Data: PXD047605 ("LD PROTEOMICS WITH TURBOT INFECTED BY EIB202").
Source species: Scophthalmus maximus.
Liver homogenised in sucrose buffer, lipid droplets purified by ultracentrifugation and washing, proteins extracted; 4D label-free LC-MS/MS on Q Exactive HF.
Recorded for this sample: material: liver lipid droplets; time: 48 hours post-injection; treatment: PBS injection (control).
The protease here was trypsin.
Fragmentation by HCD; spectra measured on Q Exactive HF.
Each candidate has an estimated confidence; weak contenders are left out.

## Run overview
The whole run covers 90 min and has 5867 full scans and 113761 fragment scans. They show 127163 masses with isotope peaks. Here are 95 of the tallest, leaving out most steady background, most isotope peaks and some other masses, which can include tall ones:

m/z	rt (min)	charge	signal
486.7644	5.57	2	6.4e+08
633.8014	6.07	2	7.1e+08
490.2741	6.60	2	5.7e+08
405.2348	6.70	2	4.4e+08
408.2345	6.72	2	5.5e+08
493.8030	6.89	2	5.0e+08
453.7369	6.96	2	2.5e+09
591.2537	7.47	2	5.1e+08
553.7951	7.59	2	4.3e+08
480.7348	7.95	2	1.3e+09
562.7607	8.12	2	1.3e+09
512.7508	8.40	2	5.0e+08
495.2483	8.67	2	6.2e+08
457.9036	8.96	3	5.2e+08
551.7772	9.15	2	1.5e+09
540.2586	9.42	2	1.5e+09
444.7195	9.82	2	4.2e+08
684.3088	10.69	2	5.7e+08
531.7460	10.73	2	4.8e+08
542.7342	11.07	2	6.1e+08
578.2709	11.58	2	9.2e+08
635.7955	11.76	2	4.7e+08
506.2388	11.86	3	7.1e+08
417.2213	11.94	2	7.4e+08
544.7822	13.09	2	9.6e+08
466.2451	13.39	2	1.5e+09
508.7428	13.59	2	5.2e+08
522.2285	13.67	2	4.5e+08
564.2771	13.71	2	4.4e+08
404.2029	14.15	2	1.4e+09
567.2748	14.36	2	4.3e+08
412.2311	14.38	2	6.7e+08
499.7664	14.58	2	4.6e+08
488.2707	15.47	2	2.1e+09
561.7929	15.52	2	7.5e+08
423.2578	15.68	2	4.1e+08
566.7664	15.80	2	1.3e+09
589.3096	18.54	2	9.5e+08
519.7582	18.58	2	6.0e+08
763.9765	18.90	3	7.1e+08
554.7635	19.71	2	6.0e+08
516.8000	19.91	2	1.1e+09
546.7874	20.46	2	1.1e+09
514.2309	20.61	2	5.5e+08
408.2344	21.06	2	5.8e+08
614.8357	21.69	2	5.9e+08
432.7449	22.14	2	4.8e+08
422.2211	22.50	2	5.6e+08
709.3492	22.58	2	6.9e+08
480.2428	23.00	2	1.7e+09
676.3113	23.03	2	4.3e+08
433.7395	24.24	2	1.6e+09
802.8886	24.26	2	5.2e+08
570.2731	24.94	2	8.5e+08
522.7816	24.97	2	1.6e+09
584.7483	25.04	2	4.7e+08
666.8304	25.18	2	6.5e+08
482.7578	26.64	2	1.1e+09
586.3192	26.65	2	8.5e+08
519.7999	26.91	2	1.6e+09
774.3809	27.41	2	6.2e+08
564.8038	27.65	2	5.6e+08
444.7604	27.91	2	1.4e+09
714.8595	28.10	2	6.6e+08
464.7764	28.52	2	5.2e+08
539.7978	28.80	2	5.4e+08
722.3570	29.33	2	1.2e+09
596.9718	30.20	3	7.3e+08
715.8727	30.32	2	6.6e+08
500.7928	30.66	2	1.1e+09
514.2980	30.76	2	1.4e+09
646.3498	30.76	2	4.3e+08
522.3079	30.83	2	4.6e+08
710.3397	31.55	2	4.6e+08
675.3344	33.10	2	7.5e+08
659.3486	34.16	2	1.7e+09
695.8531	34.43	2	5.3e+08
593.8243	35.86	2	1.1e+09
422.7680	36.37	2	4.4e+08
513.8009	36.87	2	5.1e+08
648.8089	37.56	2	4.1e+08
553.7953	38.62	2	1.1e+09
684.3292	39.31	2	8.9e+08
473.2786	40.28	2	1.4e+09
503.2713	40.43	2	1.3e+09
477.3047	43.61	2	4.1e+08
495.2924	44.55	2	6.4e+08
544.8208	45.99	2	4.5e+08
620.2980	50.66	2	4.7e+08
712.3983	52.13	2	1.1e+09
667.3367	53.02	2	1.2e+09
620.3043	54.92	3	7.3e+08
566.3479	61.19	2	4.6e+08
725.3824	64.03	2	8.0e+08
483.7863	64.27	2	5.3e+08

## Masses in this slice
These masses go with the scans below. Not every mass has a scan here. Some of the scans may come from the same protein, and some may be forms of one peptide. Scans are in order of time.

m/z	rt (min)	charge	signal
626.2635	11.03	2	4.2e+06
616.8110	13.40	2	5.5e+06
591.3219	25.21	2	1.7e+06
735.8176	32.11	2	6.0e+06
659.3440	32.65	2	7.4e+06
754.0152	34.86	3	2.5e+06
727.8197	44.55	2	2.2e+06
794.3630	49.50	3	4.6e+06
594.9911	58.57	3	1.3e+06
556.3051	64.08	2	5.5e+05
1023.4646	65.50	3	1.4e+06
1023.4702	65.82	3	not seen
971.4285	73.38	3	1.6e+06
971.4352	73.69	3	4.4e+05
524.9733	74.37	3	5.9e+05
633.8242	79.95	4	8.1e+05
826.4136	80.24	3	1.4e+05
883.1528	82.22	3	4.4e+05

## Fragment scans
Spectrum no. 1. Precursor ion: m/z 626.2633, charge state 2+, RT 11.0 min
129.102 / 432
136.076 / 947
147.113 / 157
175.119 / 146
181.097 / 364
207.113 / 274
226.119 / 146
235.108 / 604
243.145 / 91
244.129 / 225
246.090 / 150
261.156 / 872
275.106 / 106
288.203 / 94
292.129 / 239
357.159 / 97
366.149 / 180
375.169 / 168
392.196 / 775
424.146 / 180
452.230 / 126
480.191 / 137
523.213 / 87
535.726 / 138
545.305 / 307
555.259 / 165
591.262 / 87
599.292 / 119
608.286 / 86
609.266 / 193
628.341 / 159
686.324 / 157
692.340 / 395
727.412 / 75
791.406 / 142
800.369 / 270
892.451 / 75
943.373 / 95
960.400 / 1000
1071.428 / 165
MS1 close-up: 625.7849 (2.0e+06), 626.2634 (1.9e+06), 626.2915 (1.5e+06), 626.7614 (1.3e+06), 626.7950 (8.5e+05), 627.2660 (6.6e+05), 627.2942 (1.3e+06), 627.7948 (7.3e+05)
Peak labels:
  175.119 y1 +R
  452.230 y3 +YN
  599.292 y4 +F
  686.324 y5 +S
  800.369 y6 +N
  960.400 y7 +C(cam)
  292.129 b2 +YQ
  943.373 y7-NH3
  1071.428 y8-NH3
  535.726 y8-H2O++
  275.106 b2-NH3
  136.076 Y immonium
Hits:
1. YQC(cam)NSFYNR, probability 99%
Source protein: Putative complement factor H-like isoform 2 (SMAX5B_006177, A0A2U9BL45)

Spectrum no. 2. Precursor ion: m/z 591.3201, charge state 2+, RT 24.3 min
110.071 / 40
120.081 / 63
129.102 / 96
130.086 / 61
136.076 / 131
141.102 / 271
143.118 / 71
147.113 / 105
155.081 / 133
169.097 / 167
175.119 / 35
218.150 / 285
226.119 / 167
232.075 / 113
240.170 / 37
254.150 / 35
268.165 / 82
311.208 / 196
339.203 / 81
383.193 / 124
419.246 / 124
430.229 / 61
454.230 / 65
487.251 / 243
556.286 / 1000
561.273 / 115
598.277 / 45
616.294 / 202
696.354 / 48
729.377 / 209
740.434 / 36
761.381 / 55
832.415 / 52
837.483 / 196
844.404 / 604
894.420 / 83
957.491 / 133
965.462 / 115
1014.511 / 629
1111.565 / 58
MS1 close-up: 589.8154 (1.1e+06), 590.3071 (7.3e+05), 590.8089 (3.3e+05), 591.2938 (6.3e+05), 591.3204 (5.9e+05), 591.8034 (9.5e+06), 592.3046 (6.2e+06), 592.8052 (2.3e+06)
Peak labels:
  147.113 y1 +K
  218.150 y2 +A
  740.434 y7
  837.483 y8 +P
  419.246 y8++
  232.075 b2 +AC(cam)
  129.102 y1-H2O
  130.086 y1-NH3
Hits:
1. AC(cam)IPPTIPNAK, probability 90%
Source protein: Putative complement factor H-like isoform 2 (SMAX5B_006177, A0A2U9BL45)
Likely co-fragmented peptide: APGIDIEGPDAK, charge 2, m/z 591.80; its peaks: b2 169.097, b3 226.119, b4 339.203, y4 430.229, b5 454.230, y5 487.251, y6 616.294, b7 696.354, y7 729.377, y8 844.404, y9 957.491, b10 965.462, y10 1014.511, y11 1111.565

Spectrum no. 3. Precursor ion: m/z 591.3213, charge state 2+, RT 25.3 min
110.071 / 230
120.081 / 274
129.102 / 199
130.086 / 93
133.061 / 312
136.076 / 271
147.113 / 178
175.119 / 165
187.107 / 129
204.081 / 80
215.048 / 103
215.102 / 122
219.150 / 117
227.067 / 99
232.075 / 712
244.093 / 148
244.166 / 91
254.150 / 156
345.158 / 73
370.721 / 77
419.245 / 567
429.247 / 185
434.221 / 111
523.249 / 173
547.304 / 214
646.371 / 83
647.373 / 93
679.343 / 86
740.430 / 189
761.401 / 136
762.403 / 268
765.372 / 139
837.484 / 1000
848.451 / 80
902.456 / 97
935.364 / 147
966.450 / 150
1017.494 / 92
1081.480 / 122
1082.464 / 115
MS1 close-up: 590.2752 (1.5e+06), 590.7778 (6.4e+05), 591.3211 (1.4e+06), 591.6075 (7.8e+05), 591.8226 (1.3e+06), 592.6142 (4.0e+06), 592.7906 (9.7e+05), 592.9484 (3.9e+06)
The same precursor as scan 2. Recurring here: that scan's b2, y1, y7, y8 and y8++.
Peak labels:
  147.113 y1 +K
  429.247 y4 +PNA
  740.430 y7 +PTI
  370.721 y7++
  837.484 y8 +P
  419.245 y8++
  232.075 b2 +AC(cam)
  345.158 b3 +I
  129.102 y1-H2O
  130.086 y1-NH3
  204.081 a2
Hits:
1. AC(cam)IPPTIPNAK, probability 99%
Source protein: Putative complement factor H-like isoform 2 (SMAX5B_006177, A0A2U9BL45)
Likely co-fragmented peptide: VDGM(ox)DVLC(cam)VR, charge 2, m/z 590.27; its peaks: y1 175.119, b2 215.102, y3 434.221, y4 547.304, y5 646.371, y6 761.401

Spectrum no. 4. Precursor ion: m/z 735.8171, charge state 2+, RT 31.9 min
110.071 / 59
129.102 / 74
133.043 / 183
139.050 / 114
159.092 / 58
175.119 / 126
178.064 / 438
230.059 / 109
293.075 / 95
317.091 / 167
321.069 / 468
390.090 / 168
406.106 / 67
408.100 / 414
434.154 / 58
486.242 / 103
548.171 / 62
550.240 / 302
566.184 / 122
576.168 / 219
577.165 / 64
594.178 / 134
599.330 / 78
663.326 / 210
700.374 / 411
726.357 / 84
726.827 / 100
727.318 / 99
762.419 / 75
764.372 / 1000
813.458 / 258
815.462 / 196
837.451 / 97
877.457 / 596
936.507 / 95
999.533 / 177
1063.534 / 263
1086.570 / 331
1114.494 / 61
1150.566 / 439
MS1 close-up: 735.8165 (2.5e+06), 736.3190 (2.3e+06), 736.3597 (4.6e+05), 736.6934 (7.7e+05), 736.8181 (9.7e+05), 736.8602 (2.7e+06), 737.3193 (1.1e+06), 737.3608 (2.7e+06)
Peak labels:
  175.119 y1 +R
  550.240 y4 +NM(ox)N
  663.326 y5 +I
  764.372 y6 +T
  877.457 y7 +I
  1063.534 y8 +W
  1150.566 y9 +S
  321.069 b2 +C(cam)C(cam)
  408.100 b3 +S
  594.178 b4 +W
  486.242 y4-CH4SO
  599.330 y5-CH4SO
  700.374 y6-CH4SO
  813.458 y7-CH4SO
  999.533 y8-CH4SO
  1086.570 y9-CH4SO
  390.090 b3-H2O
  576.168 b4-H2O
  133.043 a1
  293.075 a2
  566.184 a4
  159.092 W immonium
Hits:
1. C(cam)C(cam)SWITINM(ox)NR, probability 99%
Source protein: Putative complement factor H-like isoform 2 (SMAX5B_006177, A0A2U9BL45)

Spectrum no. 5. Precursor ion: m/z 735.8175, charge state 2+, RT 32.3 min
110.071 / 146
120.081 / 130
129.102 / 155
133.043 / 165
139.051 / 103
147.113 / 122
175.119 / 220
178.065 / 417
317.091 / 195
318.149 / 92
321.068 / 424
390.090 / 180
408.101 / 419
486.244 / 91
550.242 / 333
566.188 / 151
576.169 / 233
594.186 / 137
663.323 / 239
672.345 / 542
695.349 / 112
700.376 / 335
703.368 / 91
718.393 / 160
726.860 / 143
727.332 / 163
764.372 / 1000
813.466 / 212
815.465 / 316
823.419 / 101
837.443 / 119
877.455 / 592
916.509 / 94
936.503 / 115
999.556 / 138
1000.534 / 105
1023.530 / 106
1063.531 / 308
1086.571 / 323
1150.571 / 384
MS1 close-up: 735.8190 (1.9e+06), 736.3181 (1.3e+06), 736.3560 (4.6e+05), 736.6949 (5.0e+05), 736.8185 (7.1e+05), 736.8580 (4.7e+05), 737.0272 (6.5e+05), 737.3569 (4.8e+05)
The same precursor as scan 4 and at about the same time. The peaks in common include scan 4's b4, y1, y4, y5, y6, y7, y8 and y9.
Peak labels:
  175.119 y1 +R
  550.242 y4 +NM(ox)N
  663.323 y5 +I
  764.372 y6 +T
  877.455 y7 +I
  1063.531 y8 +W
  1150.571 y9 +S
  321.068 b2 +C(cam)C(cam)
  408.101 b3 +S
  594.186 b4 +W
  486.244 y4-CH4SO
  700.376 y6-CH4SO
  1086.571 y9-CH4SO
  390.090 b3-H2O
  576.169 b4-H2O
  133.043 a1
  566.188 a4
Hits:
1. C(cam)C(cam)SWITINM(ox)NR, probability 99%
Source protein: Putative complement factor H-like isoform 2 (SMAX5B_006177, A0A2U9BL45)

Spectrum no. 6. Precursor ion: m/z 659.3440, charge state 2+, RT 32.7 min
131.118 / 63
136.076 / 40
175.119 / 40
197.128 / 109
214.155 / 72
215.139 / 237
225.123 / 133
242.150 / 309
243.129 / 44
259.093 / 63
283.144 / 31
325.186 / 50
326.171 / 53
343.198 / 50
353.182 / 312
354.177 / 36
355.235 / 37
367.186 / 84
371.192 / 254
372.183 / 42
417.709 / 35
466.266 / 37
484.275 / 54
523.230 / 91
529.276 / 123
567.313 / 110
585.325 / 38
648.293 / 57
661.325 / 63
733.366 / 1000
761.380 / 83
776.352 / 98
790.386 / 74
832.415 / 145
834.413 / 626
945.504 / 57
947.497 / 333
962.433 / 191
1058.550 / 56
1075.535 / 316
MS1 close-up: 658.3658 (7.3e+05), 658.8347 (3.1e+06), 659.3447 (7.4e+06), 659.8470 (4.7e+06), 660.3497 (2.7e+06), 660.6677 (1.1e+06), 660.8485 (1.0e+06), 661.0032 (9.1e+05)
Peak labels:
  175.119 y1 +R
  523.230 y4 +STC(cam)
  733.366 y6 +PI
  367.186 y6++
  834.413 y7 +T
  417.709 y7++
  947.497 y8 +I
  371.192 b3 +EIQ
  484.275 b4 +I
  585.325 b5 +T
  529.276 y9-H2O++
  225.123 b2-H2O
  353.182 b3-H2O
  466.266 b4-H2O
  567.313 b5-H2O
  215.139 a2
  343.198 a3
Hits:
1. EIQITPISTC(cam)R, probability 99%
Source protein: Putative complement factor H-like isoform 2 (SMAX5B_006177, A0A2U9BL45)
Likely co-fragmented peptide: LQLWDTAGQER, charge 2, m/z 658.83; its peaks: b2 242.150, b3 355.235, y6 661.325, y7 776.352, y8 962.433

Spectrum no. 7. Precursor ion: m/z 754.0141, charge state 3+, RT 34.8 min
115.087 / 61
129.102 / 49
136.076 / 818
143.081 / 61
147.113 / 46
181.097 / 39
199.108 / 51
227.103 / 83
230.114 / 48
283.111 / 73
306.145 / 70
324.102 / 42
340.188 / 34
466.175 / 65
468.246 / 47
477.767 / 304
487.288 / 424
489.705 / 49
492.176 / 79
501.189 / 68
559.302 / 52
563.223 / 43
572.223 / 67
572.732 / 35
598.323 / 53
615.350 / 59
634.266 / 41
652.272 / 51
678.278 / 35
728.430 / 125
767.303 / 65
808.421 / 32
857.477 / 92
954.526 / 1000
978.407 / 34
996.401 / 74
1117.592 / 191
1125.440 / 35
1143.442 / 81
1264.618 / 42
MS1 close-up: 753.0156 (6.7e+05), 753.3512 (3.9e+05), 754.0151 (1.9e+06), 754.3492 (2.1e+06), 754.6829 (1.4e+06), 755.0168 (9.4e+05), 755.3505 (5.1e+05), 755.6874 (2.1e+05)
Peak labels:
  147.113 y1 +K
  487.288 y5
  615.350 y6 +Q
  728.430 y7 +L
  857.477 y8 +E
  954.526 y9 +P
  477.767 y9++
  1117.592 y10 +Y
  559.302 y10++
  1264.618 y11 +M(ox)
  143.081 b2 +AA
  306.145 b3 +Y
  466.175 b4 +C(cam)
  652.272 b6 +SV
  767.303 b7 +D
  996.401 b9 +TQ
  1143.442 b10 +M(ox)
  129.102 y1-H2O
  598.323 y6-NH3
  634.266 b6-H2O
  978.407 b9-H2O
  1125.440 b10-H2O
  115.087 a2
  199.108 int. PE-CO
  227.103 int. PE
  230.114 int. TQ
  324.102 int. YC(cam)
  340.188 int. PEL
  468.246 int. PELQ
  492.176 int. DTQM(ox)
  136.076 Y immonium
Hits:
1. AAYC(cam)SVDTQM(ox)YPELQPSGVK, probability 99%
Source protein: Putative complement factor H-like isoform 2 (SMAX5B_006177, A0A2U9BL45)

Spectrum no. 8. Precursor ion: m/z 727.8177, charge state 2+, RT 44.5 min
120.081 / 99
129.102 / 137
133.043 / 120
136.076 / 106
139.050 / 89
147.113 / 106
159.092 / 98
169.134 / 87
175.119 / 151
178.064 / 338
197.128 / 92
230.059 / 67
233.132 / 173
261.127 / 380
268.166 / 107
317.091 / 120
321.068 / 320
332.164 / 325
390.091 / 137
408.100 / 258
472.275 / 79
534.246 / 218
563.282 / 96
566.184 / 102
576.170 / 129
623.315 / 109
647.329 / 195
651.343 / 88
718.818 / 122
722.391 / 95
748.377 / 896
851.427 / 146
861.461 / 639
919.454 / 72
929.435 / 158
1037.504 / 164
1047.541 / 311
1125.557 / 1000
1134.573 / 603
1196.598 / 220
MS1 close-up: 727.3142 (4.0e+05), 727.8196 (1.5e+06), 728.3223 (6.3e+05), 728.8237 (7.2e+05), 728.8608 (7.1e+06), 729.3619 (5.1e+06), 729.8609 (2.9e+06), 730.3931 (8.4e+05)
Relative to scan 4, the neutral mass is about 16.00 Da lighter. Shared peaks include that scan's b2, b3 and y1. Shifted by that mass: scan 4's y4 to 534.246, y5 to 647.329, y6 to 748.377, y7 to 861.461, y8 to 1047.541.
Peak labels:
  175.119 y1 +R
  534.246 y4 +NMN
  647.329 y5 +I
  748.377 y6 +T
  861.461 y7 +I
  1047.541 y8 +W
  1134.573 y9 +S
  321.068 b2 +C(cam)C(cam)
  408.100 b3 +S
  390.091 b3-H2O
  576.170 b4-H2O
  133.043 a1
  718.818 p-H2O++
  159.092 W immonium
Hits:
1. C(cam)C(cam)SWITINMNR, probability 99%
Source protein: Putative complement factor H-like isoform 2 (SMAX5B_006177, A0A2U9BL45)

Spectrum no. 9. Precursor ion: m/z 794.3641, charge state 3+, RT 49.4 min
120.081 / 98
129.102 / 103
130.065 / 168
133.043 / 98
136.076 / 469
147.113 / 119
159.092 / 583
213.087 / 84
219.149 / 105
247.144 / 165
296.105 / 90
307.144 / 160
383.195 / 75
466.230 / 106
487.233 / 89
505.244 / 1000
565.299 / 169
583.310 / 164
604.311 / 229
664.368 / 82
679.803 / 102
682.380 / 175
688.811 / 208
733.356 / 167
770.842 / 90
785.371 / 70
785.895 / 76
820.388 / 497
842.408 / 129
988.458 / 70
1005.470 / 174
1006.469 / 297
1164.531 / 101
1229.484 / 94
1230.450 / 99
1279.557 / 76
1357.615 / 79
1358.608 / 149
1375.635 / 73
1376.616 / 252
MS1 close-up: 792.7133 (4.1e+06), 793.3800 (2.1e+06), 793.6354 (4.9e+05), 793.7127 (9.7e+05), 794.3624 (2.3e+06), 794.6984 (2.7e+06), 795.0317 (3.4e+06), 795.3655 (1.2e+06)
Peak labels:
  147.113 y1 +K
  307.144 y2 +C(cam)
  505.244 y4 +PT
  604.311 y5 +V
  733.356 y6 +E
  820.388 y7 +S
  1006.469 y8 +W
  1164.531 y10 +GT
  1279.557 y11 +D
  1376.616 y12 +P
  688.811 y12++
  383.195 b4
  583.310 b6 +TV
  682.380 b7 +V
  842.408 b8 +C(cam)
  1005.470 b9 +Y
  487.233 y4-H2O
  988.458 y8-H2O
  1358.608 y12-H2O
  679.803 y12-H2O++
  466.230 b5-H2O
  565.299 b6-H2O
  664.368 b7-H2O
  1357.615 b13-H2O
  129.102 a2
  213.087 int. PD
  133.043 C(cam) immonium
  136.076 Y immonium
  159.092 W immonium
Hits:
1. VGPETVVC(cam)YPDGTWSEVPTC(cam)K, probability 99%
Source protein: Putative complement factor H-like isoform 2 (SMAX5B_006177, A0A2U9BL45)

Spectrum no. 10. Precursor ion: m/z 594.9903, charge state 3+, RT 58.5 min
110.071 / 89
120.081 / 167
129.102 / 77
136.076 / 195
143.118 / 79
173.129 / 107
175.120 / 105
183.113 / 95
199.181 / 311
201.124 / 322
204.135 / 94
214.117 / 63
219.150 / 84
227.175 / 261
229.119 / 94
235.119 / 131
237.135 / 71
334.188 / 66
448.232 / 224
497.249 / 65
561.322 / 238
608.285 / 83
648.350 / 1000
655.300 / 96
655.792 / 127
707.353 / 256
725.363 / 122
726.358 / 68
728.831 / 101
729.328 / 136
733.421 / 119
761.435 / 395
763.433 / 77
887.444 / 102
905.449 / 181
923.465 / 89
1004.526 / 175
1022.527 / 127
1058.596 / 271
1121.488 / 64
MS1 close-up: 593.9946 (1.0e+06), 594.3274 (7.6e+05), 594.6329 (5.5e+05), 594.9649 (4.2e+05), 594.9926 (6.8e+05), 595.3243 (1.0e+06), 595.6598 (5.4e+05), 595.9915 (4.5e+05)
Peak labels:
  175.120 y1 +R
  448.232 y3 +C(cam)L
  561.322 y4 +I
  648.350 y5 +S
  761.435 y6 +I
  1058.596 y9 +PTV
  229.119 b2 +EV
  725.363 b6
  923.465 b8 +PT
  1022.527 b9 +V
  608.285 b5-H2O
  707.353 b6-H2O
  905.449 b8-H2O
  1004.526 b9-H2O
  201.124 a2
  235.119 int. PH
  237.135 int. HV
  334.188 int. PHV
  497.249 int. VYPH
  110.071 H immonium
  136.076 Y immonium
Hits:
1. EVYPHVPTVISIC(cam)LR, probability 99%
Source protein: Cullin-associated NEDD8-dissociated protein 1 (SMAX5B_018716, A0A2U9B3I6)

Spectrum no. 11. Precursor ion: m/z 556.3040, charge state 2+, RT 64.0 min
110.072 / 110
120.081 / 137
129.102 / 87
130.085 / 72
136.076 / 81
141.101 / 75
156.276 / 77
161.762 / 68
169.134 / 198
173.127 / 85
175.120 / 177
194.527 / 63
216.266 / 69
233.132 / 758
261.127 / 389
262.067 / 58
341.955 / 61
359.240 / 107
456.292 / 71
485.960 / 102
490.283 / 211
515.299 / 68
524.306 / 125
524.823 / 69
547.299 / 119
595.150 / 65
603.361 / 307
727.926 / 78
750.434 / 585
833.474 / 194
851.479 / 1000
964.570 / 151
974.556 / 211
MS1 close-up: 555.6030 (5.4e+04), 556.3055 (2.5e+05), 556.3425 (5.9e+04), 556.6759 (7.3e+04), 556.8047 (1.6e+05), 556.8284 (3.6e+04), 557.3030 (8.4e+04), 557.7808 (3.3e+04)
Peak labels:
  175.120 y1 +R
  359.240 y3 +LA
  490.283 y4 +M
  603.361 y5 +L
  750.434 y6 +F
  851.479 y7 +T
  964.570 y8 +L
  261.127 b2 +M(ox)L
  833.474 y7-H2O
  233.132 a2
  524.306 p-CH4SO++
  547.299 p-H2O++
  120.081 F immonium
Hits:
1. M(ox)LTFLMLAR, probability 99%
Source protein: Cullin-associated NEDD8-dissociated protein 1 (SMAX5B_018716, A0A2U9B3I6)

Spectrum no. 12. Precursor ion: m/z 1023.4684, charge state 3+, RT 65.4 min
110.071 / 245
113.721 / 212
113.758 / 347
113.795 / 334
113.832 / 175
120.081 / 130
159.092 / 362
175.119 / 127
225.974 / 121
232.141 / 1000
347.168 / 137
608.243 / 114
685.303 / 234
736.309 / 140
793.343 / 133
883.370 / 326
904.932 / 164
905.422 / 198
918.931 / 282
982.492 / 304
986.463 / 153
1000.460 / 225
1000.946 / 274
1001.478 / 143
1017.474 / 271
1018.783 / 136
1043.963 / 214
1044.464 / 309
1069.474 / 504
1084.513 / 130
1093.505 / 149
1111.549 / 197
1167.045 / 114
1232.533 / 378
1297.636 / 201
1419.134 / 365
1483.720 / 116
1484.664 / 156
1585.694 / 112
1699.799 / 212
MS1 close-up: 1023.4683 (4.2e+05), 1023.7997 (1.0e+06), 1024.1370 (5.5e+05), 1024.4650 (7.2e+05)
Peak labels:
  175.119 y1 +R
  232.141 y2 +G
  347.168 y3 +N(deam)
  608.243 y5 +C(cam)T
  736.309 y6 +Q
  883.370 y7 +F
  1069.474 y9 +SV
  1232.533 y10 +Y
  685.303 y11++ +H
  1585.694 y13 +TD
  793.343 y13++
  1111.549 b9
  1297.636 b10 +W
  1483.720 b11 +W
  1699.799 b13 +TD
  918.931 b14++ +H
  1000.460 b15++ +Y
  1043.963 b16++ +S
  1093.505 b17++ +V
  1167.045 b18++ +F
  1419.134 b22++
  1084.513 b17-H2O++
  1017.474 p-H2O+++
  110.071 H immonium
  120.081 F immonium
  159.092 W immonium
  1044.464 b16++ iso1
Hits:
1. RLPC(cam)VQLDEWWTDHYSVFQC(cam)TN(deam)GR, probability 99%
Source protein: Putative complement factor H-like isoform 2 (SMAX5B_006177, A0A2U9BL45)

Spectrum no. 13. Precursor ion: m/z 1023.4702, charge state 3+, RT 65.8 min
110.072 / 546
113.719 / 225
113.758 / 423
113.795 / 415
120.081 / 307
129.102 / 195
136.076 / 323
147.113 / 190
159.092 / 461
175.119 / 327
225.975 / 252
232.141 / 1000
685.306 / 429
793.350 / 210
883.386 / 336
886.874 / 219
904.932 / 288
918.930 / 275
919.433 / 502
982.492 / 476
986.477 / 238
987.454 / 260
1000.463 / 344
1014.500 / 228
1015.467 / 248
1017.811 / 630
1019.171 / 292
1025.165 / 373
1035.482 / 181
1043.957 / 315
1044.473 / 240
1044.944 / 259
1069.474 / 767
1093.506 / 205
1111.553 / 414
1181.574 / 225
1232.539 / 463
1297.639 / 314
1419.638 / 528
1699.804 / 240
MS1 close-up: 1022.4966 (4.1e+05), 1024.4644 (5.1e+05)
The same precursor as scan 12 and at about the same time. Recurring here: scan 12's b17++, y1, y2, y7, y9, y10, y11++ and y13++.
Peak labels:
  175.119 y1 +R
  232.141 y2 +G
  883.386 y7
  1069.474 y9 +SV
  1232.539 y10 +Y
  685.306 y11++ +H
  793.350 y13++ +TD
  1111.553 b9
  1297.639 b10 +W
  1699.804 b13 +WTD
  918.930 b14++ +H
  1000.463 b15++ +Y
  1043.957 b16++ +S
  1093.506 b17++ +V
  1035.482 b16-NH3++
  110.072 H immonium
  120.081 F immonium
  136.076 Y immonium
  159.092 W immonium
  919.433 b14++ iso1
Hits:
1. RLPC(cam)VQLDEWWTDHYSVFQC(cam)TN(deam)GR, probability 90%
Source protein: Putative complement factor H-like isoform 2 (SMAX5B_006177, A0A2U9BL45)

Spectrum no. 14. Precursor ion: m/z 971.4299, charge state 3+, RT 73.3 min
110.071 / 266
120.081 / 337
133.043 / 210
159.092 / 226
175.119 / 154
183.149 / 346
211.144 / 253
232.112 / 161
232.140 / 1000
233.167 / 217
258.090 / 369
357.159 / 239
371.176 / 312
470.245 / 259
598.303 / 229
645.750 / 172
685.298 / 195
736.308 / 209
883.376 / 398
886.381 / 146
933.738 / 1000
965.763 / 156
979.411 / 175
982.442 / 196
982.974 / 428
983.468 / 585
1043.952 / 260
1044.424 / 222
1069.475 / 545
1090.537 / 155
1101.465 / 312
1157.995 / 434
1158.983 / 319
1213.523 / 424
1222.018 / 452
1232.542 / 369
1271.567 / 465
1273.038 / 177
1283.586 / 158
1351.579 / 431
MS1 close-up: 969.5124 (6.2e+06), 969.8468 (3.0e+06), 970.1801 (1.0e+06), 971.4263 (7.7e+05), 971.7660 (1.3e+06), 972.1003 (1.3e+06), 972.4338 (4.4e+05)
Compared with scan 12, the neutral mass is about 156.12 Da lighter. The peaks in common include that scan's y1, y2, y6, y7, y9, y10 and y11++.
Peak labels:
  175.119 y1 +R
  232.140 y2 +G
  736.308 y6
  883.376 y7 +F
  982.442 y8 +V
  1069.475 y9 +S
  1232.542 y10 +Y
  685.298 y11++ +H
  886.381 y14++ +WTD
  979.411 y15++ +W
  1043.952 y16++ +E
  1101.465 y17++ +D
  1157.995 y18++ +L
  1222.018 y19++ +Q
  1271.567 y20++ +V
  1351.579 y21++ +C(cam)
  933.738 y22+++ +P
  211.144 b2 +LP
  371.176 b3 +C(cam)
  470.245 b4 +V
  598.303 b5 +Q
  1213.523 y19-NH3++
  183.149 a2
  965.763 p-NH3+++
  258.090 int. PC(cam)
  357.159 int. PC(cam)V
  110.071 H immonium
  120.081 F immonium
  133.043 C(cam) immonium
  159.092 W immonium
Hits:
1. LPC(cam)VQLDEWWTDHYSVFQC(cam)TN(deam)GR, probability 98%
Source protein: Putative complement factor H-like isoform 2 (SMAX5B_006177, A0A2U9BL45)

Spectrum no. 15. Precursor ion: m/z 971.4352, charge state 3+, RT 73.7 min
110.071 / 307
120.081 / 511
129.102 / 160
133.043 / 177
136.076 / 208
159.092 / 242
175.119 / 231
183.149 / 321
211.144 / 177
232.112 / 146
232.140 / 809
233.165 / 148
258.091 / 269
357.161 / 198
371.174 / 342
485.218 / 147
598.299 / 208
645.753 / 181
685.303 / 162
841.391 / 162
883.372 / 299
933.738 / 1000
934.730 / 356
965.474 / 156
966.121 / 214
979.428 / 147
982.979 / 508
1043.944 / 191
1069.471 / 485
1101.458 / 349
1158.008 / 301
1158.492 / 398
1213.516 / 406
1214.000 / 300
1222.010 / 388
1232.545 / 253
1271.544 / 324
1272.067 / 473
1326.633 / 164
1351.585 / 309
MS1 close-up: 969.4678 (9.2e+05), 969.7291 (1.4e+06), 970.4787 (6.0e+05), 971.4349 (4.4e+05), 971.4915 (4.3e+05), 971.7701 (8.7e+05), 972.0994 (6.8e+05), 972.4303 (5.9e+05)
Same precursor as scan 14 and at about the same time. The peaks in common include scan 14's y15++, y16++, y17++, y18++, y19++, y20++, y21++ and y22+++.
Peak labels:
  175.119 y1 +R
  232.140 y2 +G
  883.372 y7
  1069.471 y9 +SV
  1232.545 y10 +Y
  685.303 y11++ +H
  979.428 y15++
  1043.944 y16++ +E
  1101.458 y17++ +D
  1158.008 y18++ +L
  1222.010 y19++ +Q
  1271.544 y20++ +V
  1351.585 y21++ +C(cam)
  933.738 y22+++ +P
  211.144 b2 +LP
  371.174 b3 +C(cam)
  598.299 b5 +VQ
  1213.516 y19-NH3++
  183.149 a2
  258.091 int. PC(cam)
  357.161 int. PC(cam)V
  485.218 int. PC(cam)VQ
  110.071 H immonium
  120.081 F immonium
  133.043 C(cam) immonium
  136.076 Y immonium
  159.092 W immonium
Hits:
1. LPC(cam)VQLDEWWTDHYSVFQC(cam)TN(deam)GR, probability 98%
Source protein: Putative complement factor H-like isoform 2 (SMAX5B_006177, A0A2U9BL45)

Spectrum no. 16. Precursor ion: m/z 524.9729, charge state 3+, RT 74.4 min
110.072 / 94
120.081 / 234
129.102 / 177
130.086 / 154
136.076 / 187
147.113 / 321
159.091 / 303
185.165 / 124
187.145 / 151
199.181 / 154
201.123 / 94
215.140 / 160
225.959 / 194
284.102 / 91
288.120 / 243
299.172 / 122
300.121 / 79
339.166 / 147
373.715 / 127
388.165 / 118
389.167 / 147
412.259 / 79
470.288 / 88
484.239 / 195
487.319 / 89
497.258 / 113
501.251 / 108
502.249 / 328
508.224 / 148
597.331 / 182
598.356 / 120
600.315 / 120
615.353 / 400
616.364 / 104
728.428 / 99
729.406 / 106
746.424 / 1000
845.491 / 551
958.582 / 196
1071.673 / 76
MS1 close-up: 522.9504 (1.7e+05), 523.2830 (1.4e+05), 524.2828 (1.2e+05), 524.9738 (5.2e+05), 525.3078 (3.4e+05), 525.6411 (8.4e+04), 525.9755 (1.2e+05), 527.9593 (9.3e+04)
Peak labels:
  147.113 y1 +K
  487.319 y4 +QLV
  746.424 y6 +MQ
  373.715 y6++
  845.491 y7 +V
  958.582 y8 +L
  1071.673 y9 +L
  215.140 b2 +IT
  502.249 b5 +SEA
  728.428 b7 +LL
  129.102 y1-H2O
  130.086 y1-NH3
  470.288 y4-NH3
  598.356 y5-NH3
  729.406 y6-NH3
  484.239 b5-H2O
  597.331 b6-H2O
  187.145 a2
  288.120 int. SEA
  388.165 int. MQQ
  389.167 int. TSEA
  501.251 int. MQQL
Hits:
1. ITSEALLVMQQLVK, probability 99%
Source protein: Cullin-associated NEDD8-dissociated protein 1 (SMAX5B_018716, A0A2U9B3I6)

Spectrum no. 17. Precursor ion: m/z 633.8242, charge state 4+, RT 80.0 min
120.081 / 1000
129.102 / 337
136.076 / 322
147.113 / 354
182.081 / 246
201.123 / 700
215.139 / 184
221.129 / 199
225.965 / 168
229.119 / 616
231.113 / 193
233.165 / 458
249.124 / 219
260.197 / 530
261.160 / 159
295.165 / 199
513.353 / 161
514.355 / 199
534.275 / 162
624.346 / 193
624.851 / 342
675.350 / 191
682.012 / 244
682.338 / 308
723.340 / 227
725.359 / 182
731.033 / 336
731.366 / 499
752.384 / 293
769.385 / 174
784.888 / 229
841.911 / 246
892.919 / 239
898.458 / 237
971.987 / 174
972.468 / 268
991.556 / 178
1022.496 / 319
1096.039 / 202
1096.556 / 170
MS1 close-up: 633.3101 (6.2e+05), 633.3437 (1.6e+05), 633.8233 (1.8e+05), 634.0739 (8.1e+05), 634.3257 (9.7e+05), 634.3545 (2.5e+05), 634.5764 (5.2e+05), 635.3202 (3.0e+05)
Peak labels:
  147.113 y1 +K
  260.197 y2 +I
  675.350 y5 +HYD
  784.888 y13++
  841.911 y14++ +N
  898.458 y15++ +L
  971.987 y16++ +F
  1022.496 y17++ +T
  682.012 y17+++
  1096.039 y18++ +F
  731.033 y18+++
  229.119 b2 +LD
  129.102 y1-H2O
  201.123 a2
  221.129 int. FT-CO
  231.113 int. FT-H2O
  233.165 int. IF-CO
  249.124 int. FT
  261.160 int. IF
  120.081 F immonium
  136.076 Y immonium
  731.366 y18+++ iso1
Hits:
1. LDIFTFLNHVEDGLKDHYDIK, probability 99%
Source protein: Cullin-associated NEDD8-dissociated protein 1 (SMAX5B_018716, A0A2U9B3I6)

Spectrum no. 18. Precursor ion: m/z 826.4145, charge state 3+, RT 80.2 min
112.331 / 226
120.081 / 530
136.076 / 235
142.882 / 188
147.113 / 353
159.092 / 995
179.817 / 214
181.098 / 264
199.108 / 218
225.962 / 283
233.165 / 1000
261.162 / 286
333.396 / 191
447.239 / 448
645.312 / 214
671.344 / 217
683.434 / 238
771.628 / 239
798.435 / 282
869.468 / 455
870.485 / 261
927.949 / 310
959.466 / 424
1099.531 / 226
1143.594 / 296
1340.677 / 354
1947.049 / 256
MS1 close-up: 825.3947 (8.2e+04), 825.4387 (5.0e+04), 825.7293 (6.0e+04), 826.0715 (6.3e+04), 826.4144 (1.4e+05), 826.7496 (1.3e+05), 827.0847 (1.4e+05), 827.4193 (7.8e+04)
Peak labels: no assignments
Hits: no confident match

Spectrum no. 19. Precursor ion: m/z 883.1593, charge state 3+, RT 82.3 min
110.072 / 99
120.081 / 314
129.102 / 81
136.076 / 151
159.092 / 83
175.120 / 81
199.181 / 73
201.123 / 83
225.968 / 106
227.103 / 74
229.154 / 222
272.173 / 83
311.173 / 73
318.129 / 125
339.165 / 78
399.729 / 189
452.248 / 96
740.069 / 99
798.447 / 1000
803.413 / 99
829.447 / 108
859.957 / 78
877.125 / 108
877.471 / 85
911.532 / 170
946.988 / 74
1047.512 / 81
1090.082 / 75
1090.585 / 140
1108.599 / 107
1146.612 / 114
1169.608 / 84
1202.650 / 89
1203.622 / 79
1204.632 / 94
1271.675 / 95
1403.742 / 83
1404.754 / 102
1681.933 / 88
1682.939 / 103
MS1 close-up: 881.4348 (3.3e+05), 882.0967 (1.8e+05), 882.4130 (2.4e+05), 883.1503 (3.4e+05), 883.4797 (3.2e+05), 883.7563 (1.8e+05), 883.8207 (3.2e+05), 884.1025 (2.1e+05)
Peak labels:
  175.120 y1 +R
  272.173 y2 +P
  798.447 y7
  399.729 y7++
  911.532 y8 +L
  1271.675 y11 +SC(cam)L
  1681.933 y15
  1090.082 y19++
  1146.612 y20++ +L
  829.447 b8
  339.165 b4-NH3
  452.248 b5-NH3
  803.413 b15-H2O++
  859.957 b16-H2O++
  877.471 p-NH3+++
  201.123 int. SI
  110.072 H immonium
  120.081 F immonium
  1090.585 y19++ iso1
  1682.939 y15 iso1
Hits:
1. QGGLLVNFHPSILSC(cam)LLPQLTSPR, probability 90%
Source protein: Cullin-associated NEDD8-dissociated protein 1 (SMAX5B_018716, A0A2U9B3I6)

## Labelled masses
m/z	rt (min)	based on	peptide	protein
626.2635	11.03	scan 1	YQC(cam)NSFYNR	Putative complement factor H-like isoform 2 (A0A2U9BL45)
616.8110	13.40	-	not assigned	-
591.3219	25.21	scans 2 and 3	AC(cam)IPPTIPNAK	Putative complement factor H-like isoform 2 (A0A2U9BL45)
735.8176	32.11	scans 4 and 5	C(cam)C(cam)SWITINM(ox)NR	Putative complement factor H-like isoform 2 (A0A2U9BL45)
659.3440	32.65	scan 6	EIQITPISTC(cam)R	Putative complement factor H-like isoform 2 (A0A2U9BL45)
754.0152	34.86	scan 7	AAYC(cam)SVDTQM(ox)YPELQPSGVK	Putative complement factor H-like isoform 2 (A0A2U9BL45)
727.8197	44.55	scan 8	C(cam)C(cam)SWITINMNR	Putative complement factor H-like isoform 2 (A0A2U9BL45)
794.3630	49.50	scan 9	VGPETVVC(cam)YPDGTWSEVPTC(cam)K	Putative complement factor H-like isoform 2 (A0A2U9BL45)
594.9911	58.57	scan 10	EVYPHVPTVISIC(cam)LR	Cullin-associated NEDD8-dissociated protein 1 (A0A2U9B3I6)
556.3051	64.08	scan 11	M(ox)LTFLMLAR	Cullin-associated NEDD8-dissociated protein 1 (A0A2U9B3I6)
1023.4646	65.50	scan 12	RLPC(cam)VQLDEWWTDHYSVFQC(cam)TN(deam)GR	Putative complement factor H-like isoform 2 (A0A2U9BL45)
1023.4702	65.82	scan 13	RLPC(cam)VQLDEWWTDHYSVFQC(cam)TN(deam)GR	Putative complement factor H-like isoform 2 (A0A2U9BL45)
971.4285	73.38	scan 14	LPC(cam)VQLDEWWTDHYSVFQC(cam)TN(deam)GR	Putative complement factor H-like isoform 2 (A0A2U9BL45)
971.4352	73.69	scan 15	LPC(cam)VQLDEWWTDHYSVFQC(cam)TN(deam)GR	Putative complement factor H-like isoform 2 (A0A2U9BL45)
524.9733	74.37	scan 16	ITSEALLVMQQLVK	Cullin-associated NEDD8-dissociated protein 1 (A0A2U9B3I6)
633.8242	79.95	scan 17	LDIFTFLNHVEDGLKDHYDIK	Cullin-associated NEDD8-dissociated protein 1 (A0A2U9B3I6)
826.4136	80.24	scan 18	not assigned	-
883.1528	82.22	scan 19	QGGLLVNFHPSILSC(cam)LLPQLTSPR	Cullin-associated NEDD8-dissociated protein 1 (A0A2U9B3I6)

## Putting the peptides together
- Scans 1, 2, 3, 4, 5, 6, 7, 8, 9, 12, 13, 14 and 15: 8 peptides of Putative complement factor H-like isoform 2 (SMAX5B_006177, A0A2U9BL45). These scans cover residues 87-97, 272-282, 302-351, 360-383 and 389-399 of its 400 residues.
- Scans 10, 11, 16, 17 and 19: 5 peptides of Cullin-associated NEDD8-dissociated protein 1 (SMAX5B_018716, A0A2U9B3I6). These scans cover residues 165-188, 289-303, 535-548 and 1104-1133 of its 1234 residues.